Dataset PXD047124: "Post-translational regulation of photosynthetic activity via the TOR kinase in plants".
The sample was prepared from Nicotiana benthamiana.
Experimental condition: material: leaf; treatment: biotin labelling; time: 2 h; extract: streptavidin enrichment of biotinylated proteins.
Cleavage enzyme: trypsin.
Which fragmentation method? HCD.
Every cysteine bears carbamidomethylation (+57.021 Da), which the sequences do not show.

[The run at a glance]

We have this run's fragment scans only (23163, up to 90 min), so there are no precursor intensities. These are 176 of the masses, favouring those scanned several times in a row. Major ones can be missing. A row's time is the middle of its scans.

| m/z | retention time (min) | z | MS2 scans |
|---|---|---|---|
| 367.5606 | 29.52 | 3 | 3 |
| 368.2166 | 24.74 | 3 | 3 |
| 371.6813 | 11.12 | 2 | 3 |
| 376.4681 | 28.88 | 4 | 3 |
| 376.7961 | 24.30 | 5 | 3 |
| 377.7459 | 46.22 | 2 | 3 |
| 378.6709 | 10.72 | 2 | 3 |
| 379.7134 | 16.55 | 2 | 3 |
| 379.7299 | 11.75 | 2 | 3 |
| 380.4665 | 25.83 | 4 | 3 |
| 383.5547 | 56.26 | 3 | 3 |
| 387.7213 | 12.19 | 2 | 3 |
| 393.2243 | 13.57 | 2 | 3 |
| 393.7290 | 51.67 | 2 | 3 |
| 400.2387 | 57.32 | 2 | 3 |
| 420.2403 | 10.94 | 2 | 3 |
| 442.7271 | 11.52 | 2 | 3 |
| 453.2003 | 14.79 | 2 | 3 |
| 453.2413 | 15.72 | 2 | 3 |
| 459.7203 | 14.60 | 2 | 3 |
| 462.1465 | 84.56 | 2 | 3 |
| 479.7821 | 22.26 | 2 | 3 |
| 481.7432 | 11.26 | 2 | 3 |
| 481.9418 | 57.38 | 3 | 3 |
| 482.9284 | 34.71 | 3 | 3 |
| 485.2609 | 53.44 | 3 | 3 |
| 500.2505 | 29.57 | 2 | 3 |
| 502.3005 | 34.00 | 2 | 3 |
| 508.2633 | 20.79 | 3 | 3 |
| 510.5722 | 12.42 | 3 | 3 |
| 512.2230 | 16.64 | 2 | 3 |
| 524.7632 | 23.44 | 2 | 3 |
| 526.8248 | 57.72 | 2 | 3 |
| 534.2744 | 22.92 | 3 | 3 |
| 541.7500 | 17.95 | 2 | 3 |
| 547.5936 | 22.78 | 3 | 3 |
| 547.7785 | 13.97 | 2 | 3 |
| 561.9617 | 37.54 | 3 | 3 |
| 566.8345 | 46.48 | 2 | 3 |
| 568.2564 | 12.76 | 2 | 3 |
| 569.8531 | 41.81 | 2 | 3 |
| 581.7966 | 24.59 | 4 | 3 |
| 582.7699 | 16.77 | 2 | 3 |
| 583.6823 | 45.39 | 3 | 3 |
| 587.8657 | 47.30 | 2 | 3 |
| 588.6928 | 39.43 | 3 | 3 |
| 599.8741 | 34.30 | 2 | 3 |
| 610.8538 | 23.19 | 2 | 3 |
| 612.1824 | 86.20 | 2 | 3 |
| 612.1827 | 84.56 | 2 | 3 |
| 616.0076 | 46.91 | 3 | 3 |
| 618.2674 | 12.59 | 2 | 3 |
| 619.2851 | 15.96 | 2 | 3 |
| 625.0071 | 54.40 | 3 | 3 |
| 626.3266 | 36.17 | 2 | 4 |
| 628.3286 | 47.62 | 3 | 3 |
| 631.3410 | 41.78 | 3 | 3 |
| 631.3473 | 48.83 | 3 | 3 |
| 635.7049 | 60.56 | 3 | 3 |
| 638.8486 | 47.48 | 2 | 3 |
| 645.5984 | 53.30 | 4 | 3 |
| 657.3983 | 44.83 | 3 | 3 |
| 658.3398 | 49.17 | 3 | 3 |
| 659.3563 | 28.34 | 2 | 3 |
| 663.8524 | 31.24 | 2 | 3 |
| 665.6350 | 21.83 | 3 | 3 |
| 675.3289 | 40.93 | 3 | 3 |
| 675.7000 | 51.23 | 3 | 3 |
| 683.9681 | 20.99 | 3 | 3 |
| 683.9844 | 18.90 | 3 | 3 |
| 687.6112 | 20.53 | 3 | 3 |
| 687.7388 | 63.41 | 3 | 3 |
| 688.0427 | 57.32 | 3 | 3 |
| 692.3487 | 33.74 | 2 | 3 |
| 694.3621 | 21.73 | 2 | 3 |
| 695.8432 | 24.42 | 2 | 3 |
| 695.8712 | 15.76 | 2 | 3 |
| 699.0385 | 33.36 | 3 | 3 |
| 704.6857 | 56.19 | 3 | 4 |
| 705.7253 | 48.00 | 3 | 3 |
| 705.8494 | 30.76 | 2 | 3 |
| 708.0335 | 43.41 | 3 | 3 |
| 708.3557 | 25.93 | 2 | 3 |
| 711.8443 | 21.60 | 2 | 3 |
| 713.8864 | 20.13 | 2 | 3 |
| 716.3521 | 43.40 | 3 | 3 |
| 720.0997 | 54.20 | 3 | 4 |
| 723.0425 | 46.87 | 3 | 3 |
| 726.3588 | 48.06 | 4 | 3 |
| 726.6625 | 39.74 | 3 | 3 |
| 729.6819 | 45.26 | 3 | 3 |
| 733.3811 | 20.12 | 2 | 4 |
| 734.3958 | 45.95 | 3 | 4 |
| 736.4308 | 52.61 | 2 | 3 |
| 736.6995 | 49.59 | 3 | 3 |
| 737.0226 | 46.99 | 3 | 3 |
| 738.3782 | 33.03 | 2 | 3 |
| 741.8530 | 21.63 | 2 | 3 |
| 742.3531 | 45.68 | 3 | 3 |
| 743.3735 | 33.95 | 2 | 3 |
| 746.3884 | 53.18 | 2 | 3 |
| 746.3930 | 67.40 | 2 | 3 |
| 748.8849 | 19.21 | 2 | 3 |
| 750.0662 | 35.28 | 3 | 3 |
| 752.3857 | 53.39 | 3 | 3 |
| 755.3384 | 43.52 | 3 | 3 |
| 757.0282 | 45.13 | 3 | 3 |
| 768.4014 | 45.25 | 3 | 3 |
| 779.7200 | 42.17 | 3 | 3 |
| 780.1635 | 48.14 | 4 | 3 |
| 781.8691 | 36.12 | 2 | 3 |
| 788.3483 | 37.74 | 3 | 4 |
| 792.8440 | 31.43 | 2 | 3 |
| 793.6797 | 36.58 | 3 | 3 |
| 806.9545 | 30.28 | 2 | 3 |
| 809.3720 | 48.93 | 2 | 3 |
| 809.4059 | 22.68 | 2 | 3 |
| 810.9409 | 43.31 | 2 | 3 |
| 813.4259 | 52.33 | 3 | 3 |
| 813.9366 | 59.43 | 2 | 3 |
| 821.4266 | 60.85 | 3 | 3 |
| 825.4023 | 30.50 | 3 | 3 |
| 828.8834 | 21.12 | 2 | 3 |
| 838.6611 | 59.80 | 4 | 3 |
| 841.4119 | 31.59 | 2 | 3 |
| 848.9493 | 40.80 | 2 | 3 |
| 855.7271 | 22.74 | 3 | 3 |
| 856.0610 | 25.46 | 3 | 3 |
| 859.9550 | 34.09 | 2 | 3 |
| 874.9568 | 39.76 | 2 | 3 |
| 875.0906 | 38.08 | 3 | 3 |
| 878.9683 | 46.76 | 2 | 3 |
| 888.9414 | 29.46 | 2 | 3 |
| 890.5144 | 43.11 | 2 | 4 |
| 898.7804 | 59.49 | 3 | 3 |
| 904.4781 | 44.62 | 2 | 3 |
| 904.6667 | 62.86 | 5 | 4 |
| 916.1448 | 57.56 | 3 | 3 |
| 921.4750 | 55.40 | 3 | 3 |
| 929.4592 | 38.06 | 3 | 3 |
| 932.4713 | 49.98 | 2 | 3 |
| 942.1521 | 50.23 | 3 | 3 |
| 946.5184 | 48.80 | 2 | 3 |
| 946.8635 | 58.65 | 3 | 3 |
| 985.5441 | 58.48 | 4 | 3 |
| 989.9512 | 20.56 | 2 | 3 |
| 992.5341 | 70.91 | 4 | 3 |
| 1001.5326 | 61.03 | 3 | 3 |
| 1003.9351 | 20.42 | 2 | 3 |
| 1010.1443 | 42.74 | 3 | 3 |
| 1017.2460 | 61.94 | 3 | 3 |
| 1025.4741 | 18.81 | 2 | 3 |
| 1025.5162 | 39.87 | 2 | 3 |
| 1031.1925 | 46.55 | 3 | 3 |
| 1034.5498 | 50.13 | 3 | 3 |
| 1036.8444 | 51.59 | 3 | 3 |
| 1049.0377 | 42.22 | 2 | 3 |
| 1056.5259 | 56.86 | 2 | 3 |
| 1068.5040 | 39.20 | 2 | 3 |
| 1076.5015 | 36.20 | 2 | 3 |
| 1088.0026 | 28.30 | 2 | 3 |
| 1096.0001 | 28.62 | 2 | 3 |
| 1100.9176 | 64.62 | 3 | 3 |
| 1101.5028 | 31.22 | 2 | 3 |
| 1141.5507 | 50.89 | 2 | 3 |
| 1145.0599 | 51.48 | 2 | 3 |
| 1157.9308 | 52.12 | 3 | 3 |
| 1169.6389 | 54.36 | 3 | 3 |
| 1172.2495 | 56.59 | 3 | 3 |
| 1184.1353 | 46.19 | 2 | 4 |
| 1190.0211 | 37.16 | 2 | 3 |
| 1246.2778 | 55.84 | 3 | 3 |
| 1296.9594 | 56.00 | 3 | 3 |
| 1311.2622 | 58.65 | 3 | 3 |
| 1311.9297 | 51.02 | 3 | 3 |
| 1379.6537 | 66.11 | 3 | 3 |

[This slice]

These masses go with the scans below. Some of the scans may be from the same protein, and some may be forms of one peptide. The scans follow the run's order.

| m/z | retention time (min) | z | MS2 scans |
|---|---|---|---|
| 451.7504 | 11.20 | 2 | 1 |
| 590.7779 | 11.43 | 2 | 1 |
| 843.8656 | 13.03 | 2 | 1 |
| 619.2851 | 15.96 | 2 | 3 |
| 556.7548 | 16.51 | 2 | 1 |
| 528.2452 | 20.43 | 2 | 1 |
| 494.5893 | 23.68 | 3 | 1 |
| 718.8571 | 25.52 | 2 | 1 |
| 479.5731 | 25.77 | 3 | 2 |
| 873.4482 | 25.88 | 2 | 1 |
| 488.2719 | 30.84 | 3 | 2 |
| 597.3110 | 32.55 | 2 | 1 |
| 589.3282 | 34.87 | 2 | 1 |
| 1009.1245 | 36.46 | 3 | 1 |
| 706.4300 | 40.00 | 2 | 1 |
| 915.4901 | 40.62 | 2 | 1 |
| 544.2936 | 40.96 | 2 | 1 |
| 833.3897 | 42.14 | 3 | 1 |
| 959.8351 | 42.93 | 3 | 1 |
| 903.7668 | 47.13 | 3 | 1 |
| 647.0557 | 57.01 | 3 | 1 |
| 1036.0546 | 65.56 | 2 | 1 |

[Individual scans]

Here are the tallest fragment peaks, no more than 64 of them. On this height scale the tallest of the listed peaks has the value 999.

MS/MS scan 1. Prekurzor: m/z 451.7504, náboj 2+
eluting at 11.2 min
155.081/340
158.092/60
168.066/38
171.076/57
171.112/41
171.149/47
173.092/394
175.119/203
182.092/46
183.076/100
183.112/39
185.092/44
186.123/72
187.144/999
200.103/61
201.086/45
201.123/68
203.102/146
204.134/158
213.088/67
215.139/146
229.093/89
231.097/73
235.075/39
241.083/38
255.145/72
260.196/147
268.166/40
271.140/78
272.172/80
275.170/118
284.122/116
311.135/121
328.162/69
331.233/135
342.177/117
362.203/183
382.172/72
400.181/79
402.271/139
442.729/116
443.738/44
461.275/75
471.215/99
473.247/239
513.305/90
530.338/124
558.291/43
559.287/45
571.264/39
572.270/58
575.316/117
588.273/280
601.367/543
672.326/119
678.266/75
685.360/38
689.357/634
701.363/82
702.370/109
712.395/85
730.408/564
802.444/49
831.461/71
Fragment ions: [(155.081, "b2-H2O"), (173.092, "b2"), (260.196, "y2"), (271.140, "internal AQA"), (284.122, "b3-H2O"), (331.233, "y3"), (342.177, "internal AQAA"), (400.181, "internal EAQA"), (402.271, "y4"), (513.305, "y5-NH3"), (572.270, "b6"), (601.367, "y6"), (712.395, "y7-H2O"), (730.408, "y7"), (831.461, "y8")]
Peptide matches: {"ATEAQAAIK": 0.99}

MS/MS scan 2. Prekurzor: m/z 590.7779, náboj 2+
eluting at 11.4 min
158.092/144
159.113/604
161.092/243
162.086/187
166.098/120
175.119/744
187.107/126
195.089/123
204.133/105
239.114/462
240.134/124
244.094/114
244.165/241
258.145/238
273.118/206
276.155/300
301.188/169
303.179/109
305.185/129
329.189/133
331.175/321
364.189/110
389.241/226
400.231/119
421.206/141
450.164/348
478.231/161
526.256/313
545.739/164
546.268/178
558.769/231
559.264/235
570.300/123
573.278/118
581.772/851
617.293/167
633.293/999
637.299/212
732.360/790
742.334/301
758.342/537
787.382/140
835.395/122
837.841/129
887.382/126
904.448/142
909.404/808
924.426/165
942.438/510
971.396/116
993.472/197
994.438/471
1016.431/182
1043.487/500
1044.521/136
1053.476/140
Fragment ions: [(239.114, "b2"), (258.145, "y2-H2O"), (276.155, "y2"), (421.206, "y3-H2O"), (526.256, "y4"), (581.772, "prec-H2O^2"), (637.299, "b6-H2O"), (742.334, "b7"), (887.382, "b8-H2O"), (924.426, "y8-H2O"), (942.438, "y8"), (1016.431, "b9-H2O"), (1043.487, "y9")]
Peptide matches: {"HTTVTDSYEK": 0.99}

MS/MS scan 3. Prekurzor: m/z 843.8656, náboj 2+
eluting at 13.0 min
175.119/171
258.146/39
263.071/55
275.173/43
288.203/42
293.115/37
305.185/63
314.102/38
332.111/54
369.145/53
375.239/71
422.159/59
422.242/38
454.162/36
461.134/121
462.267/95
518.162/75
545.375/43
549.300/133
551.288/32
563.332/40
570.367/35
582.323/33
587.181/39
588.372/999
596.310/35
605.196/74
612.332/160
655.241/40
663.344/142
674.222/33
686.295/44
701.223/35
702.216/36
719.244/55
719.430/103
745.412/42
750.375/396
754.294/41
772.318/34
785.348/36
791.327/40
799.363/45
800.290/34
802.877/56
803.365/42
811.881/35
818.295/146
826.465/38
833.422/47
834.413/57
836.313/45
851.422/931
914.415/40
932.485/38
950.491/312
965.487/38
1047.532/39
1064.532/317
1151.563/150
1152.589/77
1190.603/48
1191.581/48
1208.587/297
Fragment ions: [(263.071, "internal DM(+15.99)"), (288.203, "y2"), (314.102, "b3-H2O"), (332.111, "b3"), (375.239, "y3"), (461.134, "b4-H2O"), (462.267, "y4"), (549.300, "y5"), (663.344, "y6"), (750.375, "y7"), (818.295, "b8-H2O"), (836.313, "b8"), (851.422, "y8"), (932.485, "y9-H2O"), (950.491, "y9"), (1064.532, "y10"), (1151.563, "y11"), (1208.587, "y12")]
Peptide matches: {"ESDM(+15.99)GSNVTSNSSSVR(+14.02)": 0.40}

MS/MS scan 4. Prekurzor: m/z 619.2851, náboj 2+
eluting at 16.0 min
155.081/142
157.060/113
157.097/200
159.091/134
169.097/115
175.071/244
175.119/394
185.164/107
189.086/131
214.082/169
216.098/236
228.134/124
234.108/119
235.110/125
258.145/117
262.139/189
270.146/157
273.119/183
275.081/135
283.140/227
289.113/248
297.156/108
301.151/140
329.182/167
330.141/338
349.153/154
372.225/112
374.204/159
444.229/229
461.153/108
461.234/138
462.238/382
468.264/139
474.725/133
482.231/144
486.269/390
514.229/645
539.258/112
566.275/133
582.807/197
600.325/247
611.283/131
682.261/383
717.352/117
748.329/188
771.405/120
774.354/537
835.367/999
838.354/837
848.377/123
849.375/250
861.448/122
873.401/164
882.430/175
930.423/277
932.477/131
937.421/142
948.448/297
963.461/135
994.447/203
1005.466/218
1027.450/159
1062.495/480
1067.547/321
Fragment ions: [(175.119, "y1"), (273.119, "y2-NH3"), (283.140, "b4-H2O"), (301.151, "b4"), (682.261, "y5"), (774.354, "y7-CH4SO"), (838.354, "y7"), (930.423, "b10-H2O"), (937.421, "y8"), (994.447, "y9")]
Peptide matches: {"AATGVGVM(+15.99)MNDR": 0.45, "AATGVGVMM(+15.99)NDR": 0.40, "SSGGLSEDEIDK at M+1": 0.05}

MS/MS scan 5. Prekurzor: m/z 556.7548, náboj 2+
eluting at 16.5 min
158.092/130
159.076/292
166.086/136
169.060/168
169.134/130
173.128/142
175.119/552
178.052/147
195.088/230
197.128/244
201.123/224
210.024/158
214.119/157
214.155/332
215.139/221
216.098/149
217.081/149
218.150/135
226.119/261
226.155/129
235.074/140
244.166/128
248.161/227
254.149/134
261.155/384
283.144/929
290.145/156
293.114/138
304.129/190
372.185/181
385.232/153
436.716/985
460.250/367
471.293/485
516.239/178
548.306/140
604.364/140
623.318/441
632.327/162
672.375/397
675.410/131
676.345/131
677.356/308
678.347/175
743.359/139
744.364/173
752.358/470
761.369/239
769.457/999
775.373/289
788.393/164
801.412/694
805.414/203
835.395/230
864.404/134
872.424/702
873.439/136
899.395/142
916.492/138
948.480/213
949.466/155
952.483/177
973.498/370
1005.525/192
Fragment ions: [(158.092, "y1-NH3"), (175.119, "y1"), (214.119, "b2"), (290.145, "y2"), (460.250, "y4"), (623.318, "y5"), (752.358, "y6"), (835.395, "y7-CH4SO"), (899.395, "y7")]
Peptide matches: {"VNM(+15.99)EYGLDR": 0.90}

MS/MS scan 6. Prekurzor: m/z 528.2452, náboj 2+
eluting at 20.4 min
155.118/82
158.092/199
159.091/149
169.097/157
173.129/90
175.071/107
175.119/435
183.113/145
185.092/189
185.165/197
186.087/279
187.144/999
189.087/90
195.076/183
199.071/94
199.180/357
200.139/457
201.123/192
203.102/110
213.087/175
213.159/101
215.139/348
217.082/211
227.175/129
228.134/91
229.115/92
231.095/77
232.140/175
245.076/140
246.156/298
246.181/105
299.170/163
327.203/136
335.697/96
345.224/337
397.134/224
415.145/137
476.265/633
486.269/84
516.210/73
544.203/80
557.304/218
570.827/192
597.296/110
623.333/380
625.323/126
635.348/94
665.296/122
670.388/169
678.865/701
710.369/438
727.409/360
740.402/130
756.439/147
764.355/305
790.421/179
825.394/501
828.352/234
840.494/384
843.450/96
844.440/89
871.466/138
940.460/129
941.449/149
Fragment ions: [(158.092, "y1-NH3"), (175.119, "y1"), (203.102, "a2"), (213.087, "b2-H2O"), (231.095, "b2"), (246.156, "y2"), (345.224, "y3"), (415.145, "b4-H2O"), (476.265, "y4"), (623.333, "y5"), (710.369, "y6"), (825.394, "y7")]
Peptide matches: {"ETDSFMVAR": 0.99}

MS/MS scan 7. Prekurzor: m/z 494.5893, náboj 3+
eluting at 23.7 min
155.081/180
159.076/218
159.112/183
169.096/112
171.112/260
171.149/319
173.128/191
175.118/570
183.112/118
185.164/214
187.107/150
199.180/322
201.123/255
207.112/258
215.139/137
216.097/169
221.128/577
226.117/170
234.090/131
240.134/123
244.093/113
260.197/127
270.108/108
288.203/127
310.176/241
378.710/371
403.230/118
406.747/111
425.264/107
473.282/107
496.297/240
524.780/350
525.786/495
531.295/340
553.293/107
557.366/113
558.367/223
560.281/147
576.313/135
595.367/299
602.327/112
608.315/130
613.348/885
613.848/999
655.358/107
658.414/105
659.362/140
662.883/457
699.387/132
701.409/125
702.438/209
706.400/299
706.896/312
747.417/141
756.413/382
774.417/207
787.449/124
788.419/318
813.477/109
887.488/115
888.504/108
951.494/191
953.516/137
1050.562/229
Fragment ions: [(171.112, "b2"), (175.118, "y1"), (425.264, "y3"), (496.297, "y4"), (525.786, "y10^2"), (576.313, "y11^2"), (595.367, "y5"), (953.516, "y9"), (1050.562, "y10")]
Peptide matches: {"GLCTPGDSVVALHR": 0.98}

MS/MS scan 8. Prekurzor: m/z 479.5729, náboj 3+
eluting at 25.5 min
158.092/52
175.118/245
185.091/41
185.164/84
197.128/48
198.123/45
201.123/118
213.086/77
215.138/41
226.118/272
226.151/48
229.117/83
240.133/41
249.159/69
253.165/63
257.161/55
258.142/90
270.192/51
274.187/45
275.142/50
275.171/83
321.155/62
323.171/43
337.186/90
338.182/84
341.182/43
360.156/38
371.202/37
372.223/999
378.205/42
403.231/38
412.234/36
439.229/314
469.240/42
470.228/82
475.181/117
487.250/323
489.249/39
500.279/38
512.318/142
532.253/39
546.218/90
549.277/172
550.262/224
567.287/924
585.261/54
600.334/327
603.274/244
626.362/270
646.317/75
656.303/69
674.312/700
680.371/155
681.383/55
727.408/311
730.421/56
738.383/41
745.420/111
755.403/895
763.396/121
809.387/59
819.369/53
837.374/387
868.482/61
Fragment ions: [(226.151, "b2"), (257.161, "y2-H2O"), (258.142, "y2-NH3"), (275.171, "y2"), (323.171, "b3-H2O"), (341.182, "b3"), (360.156, "internal PDF"), (372.223, "y3"), (469.240, "y4-H2O"), (470.228, "y4-NH3"), (475.181, "internal PDFD"), (487.250, "y4"), (546.218, "internal PDFDA"), (585.261, "b5-H2O"), (600.334, "y5"), (603.274, "b5"), (646.317, "a6"), (656.303, "b6-H2O"), (674.312, "b6"), (763.396, "y6"), (819.369, "b7-H2O"), (837.374, "b7")]
Peptide matches: {"KPDFDAYIDPQK": 0.99}

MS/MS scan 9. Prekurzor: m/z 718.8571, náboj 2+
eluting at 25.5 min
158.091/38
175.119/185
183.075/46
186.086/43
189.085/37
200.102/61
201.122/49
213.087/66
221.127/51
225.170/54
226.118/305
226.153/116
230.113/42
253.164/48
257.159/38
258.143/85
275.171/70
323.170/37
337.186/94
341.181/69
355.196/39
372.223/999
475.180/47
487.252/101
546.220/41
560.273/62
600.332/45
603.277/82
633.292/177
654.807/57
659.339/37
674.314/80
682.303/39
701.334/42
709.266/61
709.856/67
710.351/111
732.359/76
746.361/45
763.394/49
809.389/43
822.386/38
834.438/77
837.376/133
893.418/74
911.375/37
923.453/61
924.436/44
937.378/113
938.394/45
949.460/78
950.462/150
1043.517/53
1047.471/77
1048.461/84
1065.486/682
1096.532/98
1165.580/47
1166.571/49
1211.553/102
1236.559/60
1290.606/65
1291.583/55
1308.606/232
Same neutral mass as scan 8, at another charge and at about the same time. The peaks in common include that scan's b5, b6, b7, y2, y3, y4, y5 and y6.
Fragment ions: [(213.087, "internal PD"), (226.118, "internal PQ"), (226.153, "b2"), (257.159, "y2-H2O"), (258.143, "y2-NH3"), (275.171, "y2"), (323.170, "b3-H2O"), (341.181, "b3"), (355.196, "y3-NH3"), (372.223, "y3"), (475.180, "internal PDFD"), (487.252, "y4"), (546.220, "internal PDFDA"), (600.332, "y5"), (603.277, "b5"), (654.807, "y11^2"), (674.314, "b6"), (709.856, "prec-H2O^2"), (763.394, "y6"), (834.438, "y7"), (837.376, "b7"), (949.460, "y8"), (950.462, "b8"), (1047.471, "b9-H2O"), (1048.461, "b9-NH3"), (1065.486, "b9"), (1096.532, "y9"), (1211.553, "y10"), (1290.606, "b11"), (1291.583, "y11-NH3"), (1308.606, "y11")]
Peptide matches: {"KPDFDAYIDPQK": 0.99}

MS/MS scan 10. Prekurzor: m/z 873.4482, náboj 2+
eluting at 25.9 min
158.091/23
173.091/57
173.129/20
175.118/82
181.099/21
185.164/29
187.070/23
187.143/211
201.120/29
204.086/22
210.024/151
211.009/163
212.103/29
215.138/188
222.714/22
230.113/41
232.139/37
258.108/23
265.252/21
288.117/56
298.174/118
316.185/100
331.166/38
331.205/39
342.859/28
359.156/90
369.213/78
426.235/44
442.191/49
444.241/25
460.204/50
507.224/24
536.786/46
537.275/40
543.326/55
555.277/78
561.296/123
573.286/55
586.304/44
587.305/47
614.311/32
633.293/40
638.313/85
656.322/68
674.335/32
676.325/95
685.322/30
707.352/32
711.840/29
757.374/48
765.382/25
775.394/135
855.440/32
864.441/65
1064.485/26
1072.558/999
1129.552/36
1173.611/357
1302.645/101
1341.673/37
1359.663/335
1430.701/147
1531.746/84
Fragment ions: [(158.091, "y1-NH3"), (173.091, "internal TA"), (173.129, "internal TV-CO"), (175.118, "y1"), (187.070, "internal GE"), (187.143, "a2"), (201.120, "internal TV"), (212.103, "internal TAG-H2O"), (215.138, "b2"), (230.113, "internal TAG"), (232.139, "y2"), (258.108, "internal AGE"), (288.117, "internal GET"), (298.174, "b3-H2O"), (316.185, "b3"), (331.205, "y3"), (359.156, "internal TAGE"), (369.213, "b4-H2O"), (426.235, "b5-H2O"), (444.241, "b5"), (536.786, "y10^2"), (555.277, "b6-H2O"), (561.296, "y5"), (573.286, "b6"), (587.305, "y11^2"), (656.322, "b7-H2O"), (674.335, "b7"), (676.325, "y6"), (707.352, "y14-NH3^2"), (757.374, "y7-H2O"), (775.394, "y7"), (864.441, "prec-H2O^2"), (1072.558, "y10"), (1173.611, "y11"), (1302.645, "y12"), (1341.673, "y13-H2O"), (1359.663, "y13"), (1430.701, "y14"), (1531.746, "y15")]
Peptide matches: {"TLTAGETPTVVDTEVGR": 0.99}

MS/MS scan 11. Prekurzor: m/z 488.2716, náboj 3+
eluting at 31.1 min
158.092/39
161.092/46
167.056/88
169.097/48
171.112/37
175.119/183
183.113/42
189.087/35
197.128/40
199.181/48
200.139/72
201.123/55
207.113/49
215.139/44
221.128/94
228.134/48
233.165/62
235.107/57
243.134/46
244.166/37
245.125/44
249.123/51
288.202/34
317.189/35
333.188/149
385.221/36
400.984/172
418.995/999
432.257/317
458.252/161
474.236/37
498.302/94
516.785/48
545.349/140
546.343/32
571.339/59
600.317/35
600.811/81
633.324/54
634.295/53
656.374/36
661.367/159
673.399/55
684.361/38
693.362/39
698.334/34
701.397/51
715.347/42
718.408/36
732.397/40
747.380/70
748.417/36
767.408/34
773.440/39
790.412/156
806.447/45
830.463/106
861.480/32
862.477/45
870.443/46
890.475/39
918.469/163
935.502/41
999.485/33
Fragment ions: [(158.092, "y1-NH3"), (175.119, "y1"), (245.125, "y2-NH3"), (333.188, "y3"), (385.221, "b3"), (432.257, "y4"), (498.302, "b4"), (656.374, "y6-NH3"), (661.367, "b5"), (673.399, "y6"), (790.412, "b6"), (890.475, "a7"), (918.469, "b7")]
Peptide matches: {"IRDLYEQIVASR": 0.99}

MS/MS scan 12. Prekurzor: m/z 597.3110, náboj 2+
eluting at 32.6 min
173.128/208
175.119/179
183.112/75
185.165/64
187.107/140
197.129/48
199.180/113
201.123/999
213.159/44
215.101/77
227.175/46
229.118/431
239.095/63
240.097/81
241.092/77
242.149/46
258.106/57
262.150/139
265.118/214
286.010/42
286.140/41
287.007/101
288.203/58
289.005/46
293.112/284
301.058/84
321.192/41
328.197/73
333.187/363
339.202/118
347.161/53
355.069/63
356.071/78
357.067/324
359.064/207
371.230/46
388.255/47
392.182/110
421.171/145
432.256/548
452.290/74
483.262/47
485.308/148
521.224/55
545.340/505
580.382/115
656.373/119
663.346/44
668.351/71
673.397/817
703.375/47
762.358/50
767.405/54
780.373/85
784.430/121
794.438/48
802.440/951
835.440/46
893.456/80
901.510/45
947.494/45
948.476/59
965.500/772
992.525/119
Compared with scan 11, the neutral mass is about 269.19 Da lighter. Shared peaks include scan 11's y1, y3, y4 and y6. Shifted by that mass: scan 11's b4 to 229.118 (b2 here), b5 to 392.182 (b3 here), b6 to 521.224 (b4 here).
Fragment ions: [(175.119, "y1"), (185.165, "internal IV-CO"), (201.123, "a2"), (213.159, "internal IV"), (229.118, "b2"), (240.097, "internal EQ-H2O"), (242.149, "internal QI"), (258.106, "internal EQ"), (262.150, "y2"), (265.118, "internal YE-CO"), (293.112, "internal YE"), (328.197, "y6-H2O^2"), (333.187, "y3"), (371.230, "internal IVAS"), (392.182, "b3"), (421.171, "internal YEQ"), (432.256, "y4"), (521.224, "b4"), (545.340, "y5"), (656.373, "y6-NH3"), (673.397, "y6"), (762.358, "b6"), (784.430, "y7-H2O"), (802.440, "y7"), (947.494, "y8-H2O"), (948.476, "y8-NH3"), (965.500, "y8")]
Peptide matches: {"DLYEQIVASR": 0.99}

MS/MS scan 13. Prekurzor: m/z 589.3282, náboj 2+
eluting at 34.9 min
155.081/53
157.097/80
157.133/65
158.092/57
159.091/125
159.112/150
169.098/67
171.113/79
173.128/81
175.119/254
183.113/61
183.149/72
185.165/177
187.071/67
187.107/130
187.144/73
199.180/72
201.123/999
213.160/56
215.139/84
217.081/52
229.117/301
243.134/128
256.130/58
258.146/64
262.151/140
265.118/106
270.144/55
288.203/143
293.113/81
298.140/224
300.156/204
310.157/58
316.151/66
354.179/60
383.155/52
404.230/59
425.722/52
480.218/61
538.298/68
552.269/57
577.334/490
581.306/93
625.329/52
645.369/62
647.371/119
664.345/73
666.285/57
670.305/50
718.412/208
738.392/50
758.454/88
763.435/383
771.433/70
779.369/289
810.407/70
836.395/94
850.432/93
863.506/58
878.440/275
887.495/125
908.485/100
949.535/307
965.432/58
Fragment ions: [(201.123, "a2"), (229.117, "b2"), (298.140, "b3-H2O"), (316.151, "b3"), (577.334, "y5"), (763.435, "y7"), (949.535, "y9")]
Peptide matches: {"DISVSVPFSVK": 0.50}

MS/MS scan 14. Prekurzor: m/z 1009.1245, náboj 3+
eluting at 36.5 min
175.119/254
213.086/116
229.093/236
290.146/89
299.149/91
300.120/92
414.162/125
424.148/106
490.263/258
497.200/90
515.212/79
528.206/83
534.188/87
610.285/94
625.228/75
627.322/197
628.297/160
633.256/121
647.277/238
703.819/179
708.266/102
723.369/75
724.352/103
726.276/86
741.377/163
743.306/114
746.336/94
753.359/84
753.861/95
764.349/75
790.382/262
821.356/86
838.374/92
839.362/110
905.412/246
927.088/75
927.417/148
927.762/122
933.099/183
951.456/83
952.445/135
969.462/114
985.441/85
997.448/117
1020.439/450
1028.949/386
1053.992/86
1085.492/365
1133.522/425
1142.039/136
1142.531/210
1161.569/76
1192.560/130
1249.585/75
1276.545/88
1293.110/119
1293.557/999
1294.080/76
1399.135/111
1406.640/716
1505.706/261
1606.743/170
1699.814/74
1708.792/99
Fragment ions: [(175.119, "y1"), (213.086, "internal PD"), (229.093, "b3"), (290.146, "y2"), (300.120, "internal PDS"), (414.162, "internal NPDS"), (424.148, "b5-NH3"), (490.263, "y4"), (515.212, "internal PDSNT"), (528.206, "b6"), (610.285, "y5-NH3"), (625.228, "b7-NH3"), (627.322, "y5"), (628.297, "internal PDSNTL"), (647.277, "y10^2"), (703.819, "y11^2"), (726.276, "b8-NH3"), (743.306, "b8"), (753.359, "y12^2"), (753.861, "y12^2+i"), (790.382, "y6"), (838.374, "b9-H2O"), (839.362, "b9-NH3"), (905.412, "y7"), (933.099, "y24^3"), (951.456, "b10-H2O"), (952.445, "b10-NH3"), (969.462, "b10"), (985.441, "y16^2"), (1020.439, "y8"), (1028.949, "y17^2"), (1085.492, "y18^2"), (1133.522, "y9"), (1142.039, "y19^2"), (1142.531, "y19^2+i"), (1192.560, "y20^2"), (1249.585, "y21^2"), (1293.110, "y22^2"), (1293.557, "y10"), (1399.135, "y24^2"), (1406.640, "y11"), (1505.706, "y12"), (1606.743, "y13")]
Peptide matches: {"GGNPDSNTLISDM(+15.99)TTVICLDDYHSLDR": 0.99}

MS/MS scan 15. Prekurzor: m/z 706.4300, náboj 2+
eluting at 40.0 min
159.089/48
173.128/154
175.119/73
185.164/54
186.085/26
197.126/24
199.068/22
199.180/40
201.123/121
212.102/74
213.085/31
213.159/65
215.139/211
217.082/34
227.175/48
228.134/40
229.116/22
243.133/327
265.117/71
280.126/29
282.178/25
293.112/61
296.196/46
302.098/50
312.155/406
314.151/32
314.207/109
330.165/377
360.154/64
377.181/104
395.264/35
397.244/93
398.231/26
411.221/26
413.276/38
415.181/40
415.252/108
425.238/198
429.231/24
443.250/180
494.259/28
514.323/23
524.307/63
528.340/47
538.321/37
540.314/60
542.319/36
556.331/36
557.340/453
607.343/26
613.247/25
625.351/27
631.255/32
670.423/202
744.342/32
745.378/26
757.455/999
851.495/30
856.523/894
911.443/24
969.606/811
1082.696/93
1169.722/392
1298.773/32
Fragment ions: [(173.128, "internal SI-CO"), (175.119, "y1"), (185.164, "internal LV-CO"), (199.180, "internal IL-CO"), (201.123, "internal SI"), (213.159, "internal LV"), (215.139, "a2"), (217.082, "internal ES"), (227.175, "internal IL"), (243.133, "b2"), (296.196, "internal SIL-H2O"), (312.155, "b3-H2O"), (314.207, "internal SIL"), (330.165, "b3"), (397.244, "internal VSLP"), (413.276, "internal SILV"), (415.252, "a4"), (425.238, "b4-H2O"), (443.250, "b4"), (528.340, "a5"), (538.321, "b5-H2O"), (540.314, "y5-NH3"), (556.331, "b5"), (557.340, "y5"), (670.423, "y6"), (757.455, "y7"), (856.523, "y8"), (969.606, "y9"), (1082.696, "y10"), (1169.722, "y11"), (1298.773, "y12")]
Peptide matches: {"IESILVSLPLTAR": 0.99}

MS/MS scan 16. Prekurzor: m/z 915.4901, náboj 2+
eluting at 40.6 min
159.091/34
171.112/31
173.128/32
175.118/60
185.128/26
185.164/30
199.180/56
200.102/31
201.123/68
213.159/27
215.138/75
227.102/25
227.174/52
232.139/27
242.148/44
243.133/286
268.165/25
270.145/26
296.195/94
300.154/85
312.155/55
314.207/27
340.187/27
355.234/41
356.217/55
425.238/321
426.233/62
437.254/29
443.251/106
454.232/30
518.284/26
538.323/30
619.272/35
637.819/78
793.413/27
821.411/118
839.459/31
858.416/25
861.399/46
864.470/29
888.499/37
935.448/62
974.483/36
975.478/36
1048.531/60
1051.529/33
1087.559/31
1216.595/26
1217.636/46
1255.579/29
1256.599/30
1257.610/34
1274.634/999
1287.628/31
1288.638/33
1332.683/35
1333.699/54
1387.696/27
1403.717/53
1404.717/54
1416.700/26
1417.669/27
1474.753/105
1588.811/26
Fragment ions: [(173.128, "internal IS-CO"), (175.118, "y1"), (201.123, "internal IS"), (215.138, "a2"), (227.102, "internal PE"), (243.133, "b2"), (270.145, "internal PAT"), (296.195, "internal ISI-H2O"), (314.207, "internal ISI"), (340.187, "internal IPE"), (356.217, "b3"), (425.238, "b4-H2O"), (437.254, "y3"), (443.251, "b4"), (538.323, "b5-H2O"), (637.819, "y11^2"), (821.411, "y7"), (935.448, "y8"), (1048.531, "y9"), (1257.610, "y11-NH3"), (1274.634, "y11"), (1387.696, "y12"), (1474.753, "y13")]
Peptide matches: {"IEISIPELNPATDVYR": 0.99}

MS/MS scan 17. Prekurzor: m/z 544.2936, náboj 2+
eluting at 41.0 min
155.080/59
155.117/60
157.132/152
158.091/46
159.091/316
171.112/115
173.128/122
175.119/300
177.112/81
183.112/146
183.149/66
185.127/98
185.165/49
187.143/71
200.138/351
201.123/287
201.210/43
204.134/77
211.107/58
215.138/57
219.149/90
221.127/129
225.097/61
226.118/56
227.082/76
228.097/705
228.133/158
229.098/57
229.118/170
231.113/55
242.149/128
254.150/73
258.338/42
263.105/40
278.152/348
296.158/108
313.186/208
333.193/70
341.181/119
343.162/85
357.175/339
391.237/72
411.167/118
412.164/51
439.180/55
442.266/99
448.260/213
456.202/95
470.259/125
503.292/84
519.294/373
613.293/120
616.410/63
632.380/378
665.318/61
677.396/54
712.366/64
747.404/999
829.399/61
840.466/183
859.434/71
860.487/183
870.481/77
Fragment ions: [(157.132, "internal IA-CO"), (171.112, "internal GI"), (185.127, "internal IA"), (200.138, "internal NI-CO"), (201.123, "internal ID-CO"), (228.097, "b2"), (228.133, "internal NI"), (229.118, "internal ID"), (242.149, "internal IAG"), (278.152, "y2"), (313.186, "a3"), (341.181, "b3"), (343.162, "internal NID"), (357.175, "internal DIAG"), (391.237, "y3"), (439.180, "b4-NH3"), (448.260, "y4"), (519.294, "y5"), (632.380, "y6"), (747.404, "y7"), (860.487, "y8")]
Peptide matches: {"(+42.01)-ANIDIAGIMK": 0.99}

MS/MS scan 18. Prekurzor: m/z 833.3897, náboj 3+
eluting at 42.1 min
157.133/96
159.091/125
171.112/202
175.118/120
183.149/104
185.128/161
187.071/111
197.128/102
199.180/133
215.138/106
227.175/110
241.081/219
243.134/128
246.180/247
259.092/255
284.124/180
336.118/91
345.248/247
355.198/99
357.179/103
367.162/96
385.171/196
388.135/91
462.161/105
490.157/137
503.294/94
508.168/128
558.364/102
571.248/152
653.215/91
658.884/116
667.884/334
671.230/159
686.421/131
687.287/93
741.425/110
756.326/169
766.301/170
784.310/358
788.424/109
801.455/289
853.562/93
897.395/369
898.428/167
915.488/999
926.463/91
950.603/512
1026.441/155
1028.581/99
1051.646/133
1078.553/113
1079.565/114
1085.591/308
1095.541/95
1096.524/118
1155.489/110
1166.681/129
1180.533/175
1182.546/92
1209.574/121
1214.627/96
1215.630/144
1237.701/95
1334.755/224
Fragment ions: [(246.180, "y2"), (336.118, "b3"), (345.248, "y3"), (388.135, "internal EEE"), (490.157, "b5-H2O"), (508.168, "b5"), (558.364, "y5"), (653.215, "b6-H2O"), (671.230, "b6"), (686.421, "y6"), (766.301, "b7-H2O"), (784.310, "b7"), (801.455, "y7"), (897.395, "b8"), (915.488, "y8"), (1026.441, "b9"), (1028.581, "y9"), (1085.591, "y10"), (1155.489, "b10"), (1214.627, "y11")]
Peptide matches: {"N(+0.98)GYGDYLIEEEEGINDQNVVVK": 0.98}

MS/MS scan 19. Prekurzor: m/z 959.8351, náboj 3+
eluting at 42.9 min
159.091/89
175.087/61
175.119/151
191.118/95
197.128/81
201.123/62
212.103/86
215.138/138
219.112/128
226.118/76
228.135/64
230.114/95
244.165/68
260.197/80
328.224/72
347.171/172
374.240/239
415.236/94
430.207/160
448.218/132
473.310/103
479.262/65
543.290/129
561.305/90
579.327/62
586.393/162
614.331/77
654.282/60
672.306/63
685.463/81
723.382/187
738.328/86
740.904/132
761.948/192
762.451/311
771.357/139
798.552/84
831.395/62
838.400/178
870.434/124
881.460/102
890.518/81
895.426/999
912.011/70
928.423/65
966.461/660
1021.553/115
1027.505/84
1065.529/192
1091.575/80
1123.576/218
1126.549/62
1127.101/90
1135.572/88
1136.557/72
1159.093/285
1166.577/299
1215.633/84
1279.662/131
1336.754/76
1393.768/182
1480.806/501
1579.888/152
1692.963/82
Fragment ions: [(191.118, "a2"), (219.112, "b2"), (260.197, "y2"), (347.171, "b3"), (374.240, "y3"), (430.207, "b4-H2O"), (448.218, "b4"), (473.310, "y4"), (543.290, "b5-H2O"), (561.305, "b5"), (586.393, "y5"), (614.331, "b6-H2O"), (685.463, "y6"), (740.904, "y14^2"), (798.552, "y7"), (1021.553, "y19^2"), (1091.575, "y21-CH4SO^2"), (1123.576, "y21^2"), (1127.101, "y22-CH4SO^2"), (1159.093, "y22^2"), (1215.633, "y23^2"), (1336.754, "y12"), (1393.768, "y13"), (1480.806, "y14"), (1579.888, "y15"), (1692.963, "y16")]
Peptide matches: {"FAQTLAGM(+15.99)GYELVSGGTENHLVLVNLK": 0.75}

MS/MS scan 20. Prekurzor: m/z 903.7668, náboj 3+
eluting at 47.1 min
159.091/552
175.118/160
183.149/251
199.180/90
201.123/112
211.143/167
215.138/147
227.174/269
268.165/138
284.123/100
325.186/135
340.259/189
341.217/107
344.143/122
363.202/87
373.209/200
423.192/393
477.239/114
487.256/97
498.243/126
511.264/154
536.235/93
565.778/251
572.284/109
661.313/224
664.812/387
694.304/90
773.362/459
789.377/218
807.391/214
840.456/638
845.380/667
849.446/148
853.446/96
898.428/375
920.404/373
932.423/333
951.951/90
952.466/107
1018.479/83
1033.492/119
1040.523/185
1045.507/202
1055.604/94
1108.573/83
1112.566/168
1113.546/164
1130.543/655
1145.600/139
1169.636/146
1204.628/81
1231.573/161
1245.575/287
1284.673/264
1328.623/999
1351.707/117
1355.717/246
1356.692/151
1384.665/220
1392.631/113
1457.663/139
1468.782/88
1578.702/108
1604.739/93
Fragment ions: [(159.091, "Imm-W"), (215.138, "b2"), (268.165, "internal PLG"), (325.186, "internal PGGL"), (373.209, "b4"), (423.192, "y8-H2O^2"), (511.264, "internal PGGLW"), (565.778, "y11^2"), (661.313, "y7"), (789.377, "b8-H2O"), (807.391, "b8"), (845.380, "y8-H2O"), (920.404, "y9"), (951.951, "y18^2"), (1018.479, "b11"), (1033.492, "y10"), (1113.546, "b12-H2O"), (1130.543, "y11"), (1245.575, "y12"), (1392.631, "y13"), (1578.702, "y14")]
Peptide matches: {"LTGTDVGYPGGLWFDPLGW(+15.99)GSGSPEK": 0.40}

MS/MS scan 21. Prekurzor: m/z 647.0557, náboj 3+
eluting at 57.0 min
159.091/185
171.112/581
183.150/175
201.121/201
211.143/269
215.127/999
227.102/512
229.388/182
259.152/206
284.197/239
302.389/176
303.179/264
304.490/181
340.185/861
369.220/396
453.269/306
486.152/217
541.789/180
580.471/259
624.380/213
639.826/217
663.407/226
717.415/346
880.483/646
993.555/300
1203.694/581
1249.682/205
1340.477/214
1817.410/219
Fragment ions: [(171.112, "b2"), (284.197, "b3"), (340.185, "internal LPE"), (453.269, "internal LLPE"), (663.407, "internal PELLPL"), (717.415, "y6"), (880.483, "y7"), (993.555, "y8"), (1203.694, "y10")]
Peptide matches: {"GLLPELLPLLYDQTIIK": 0.90}

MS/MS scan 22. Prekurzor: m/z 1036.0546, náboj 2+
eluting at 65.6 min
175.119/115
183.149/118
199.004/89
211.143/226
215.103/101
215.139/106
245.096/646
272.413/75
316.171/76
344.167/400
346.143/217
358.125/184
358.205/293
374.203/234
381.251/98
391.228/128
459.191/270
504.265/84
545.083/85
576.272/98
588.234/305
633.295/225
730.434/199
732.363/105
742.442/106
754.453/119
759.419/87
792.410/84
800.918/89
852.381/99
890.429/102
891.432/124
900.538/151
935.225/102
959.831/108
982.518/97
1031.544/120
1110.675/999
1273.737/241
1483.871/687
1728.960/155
Fragment ions: [(183.149, "internal PL-CO"), (211.143, "internal PL"), (215.103, "internal VD"), (245.096, "b2"), (316.171, "a3"), (344.167, "b3"), (346.143, "internal MVD"), (381.251, "internal PIAV"), (459.191, "b4"), (504.265, "y4"), (588.234, "b5"), (730.434, "y6"), (742.442, "y13^2"), (900.538, "y8"), (1110.675, "y10"), (1273.737, "y11"), (1483.871, "y13")]
Peptide matches: {"(+42.01)-AMVDEPLYPIAVLIDELK": 0.99}

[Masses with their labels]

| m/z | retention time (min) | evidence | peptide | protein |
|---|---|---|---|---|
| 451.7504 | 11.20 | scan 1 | ATEAQAAIK | Gamma carbonic anhydrase-like 2, mitochondrial (A0A1U7WMD8) |
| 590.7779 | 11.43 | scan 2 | HTTVTDSYEK | Dolichyl-diphosphooligosaccharide--protein glycosyltransferase subunit 1 (A0A1U7VNU8) |
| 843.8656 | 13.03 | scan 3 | ESDM(+15.99)GSNVTSNSSSVR(+14.02) (only a guess) | CPX, if the peptide is right |
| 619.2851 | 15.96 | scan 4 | AATGVGVM(+15.99)MNDR (modification uncertain) | S-(hydroxymethyl)glutathione dehydrogenase (A0A1U7Y0I8) |
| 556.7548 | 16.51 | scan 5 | VNM(+15.99)EYGLDR | fumarate hydratase (A0A1U7WUB3) |
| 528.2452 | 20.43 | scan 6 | ETDSFMVAR | Pyruvate kinase (A0A1U7WKB6) |
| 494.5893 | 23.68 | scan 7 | GLCTPGDSVVALHR | a variant or close relative of Pyruvate kinase (A0A1U7WKB6) |
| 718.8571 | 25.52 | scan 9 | KPDFDAYIDPQK | Phosphoribulokinase (A0A1U7XQM8) |
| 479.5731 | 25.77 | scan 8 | KPDFDAYIDPQK | Phosphoribulokinase (A0A1U7XQM8) |
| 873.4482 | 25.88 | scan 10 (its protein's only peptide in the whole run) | TLTAGETPTVVDTEVGR | Omega-amidase, chloroplastic-like (A0A1S4CS21) (rests on one peptide) |
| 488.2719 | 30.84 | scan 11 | IRDLYEQIVASR | Phosphoribulokinase (A0A1U7XQM8) |
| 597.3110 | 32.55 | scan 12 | DLYEQIVASR | Phosphoribulokinase (A0A1U7XQM8) |
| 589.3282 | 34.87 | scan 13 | DISVSVPFSVK (only a guess) | Dolichyl-diphosphooligosaccharide--protein glycosyltransferase subunit 1 (A0A1U7VNU8), if the peptide is right |
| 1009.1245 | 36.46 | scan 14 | GGNPDSNTLISDM(+15.99)TTVICLDDYHSLDR | Phosphoribulokinase (A0A1U7XQM8) |
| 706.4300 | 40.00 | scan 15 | IESILVSLPLTAR | CPX |
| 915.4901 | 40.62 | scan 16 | IEISIPELNPATDVYR | adenylate kinase (A0A1U7WER3) |
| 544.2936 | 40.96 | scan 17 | (+42.01)-ANIDIAGIMK | Pyruvate kinase (A0A1U7WKB6) |
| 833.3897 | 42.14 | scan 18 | N(+0.98)GYGDYLIEEEEGINDQNVVVK | H(+)-exporting diphosphatase (A0A1S3YD88) |
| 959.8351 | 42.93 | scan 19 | FAQTLAGM(+15.99)GYELVSGGTENHLVLVNLK (uncertain) | - |
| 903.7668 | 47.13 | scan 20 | LTGTDVGYPGGLWFDPLGW(+15.99)GSGSPEK (only a guess) | Chlorophyll a-b binding protein, chloroplastic (A0A1U7W986), if the peptide is right |
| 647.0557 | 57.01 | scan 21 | GLLPELLPLLYDQTIIK | Cullin-associated NEDD8-dissociated protein 1 (A0A1S4B3A6) |
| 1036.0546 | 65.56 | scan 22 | (+42.01)-AMVDEPLYPIAVLIDELK | Serine/threonine-protein phosphatase 2A 65 kDa regulatory subunit A beta isoform (A0A1U7VVT0) |

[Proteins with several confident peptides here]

- Scans 6, 7 and 17: 3 peptides of Pyruvate kinase (LOC104225052, A0A1U7WKB6, Nicotiana sylvestris) or of its close relatives.
- Scans 8, 9, 11, 12 and 14: 4 peptides of Phosphoribulokinase (LOC104236540, A0A1U7XQM8, Nicotiana sylvestris). These scans cover residues 94-120, 235-246 and 386-397 of its 407 residues.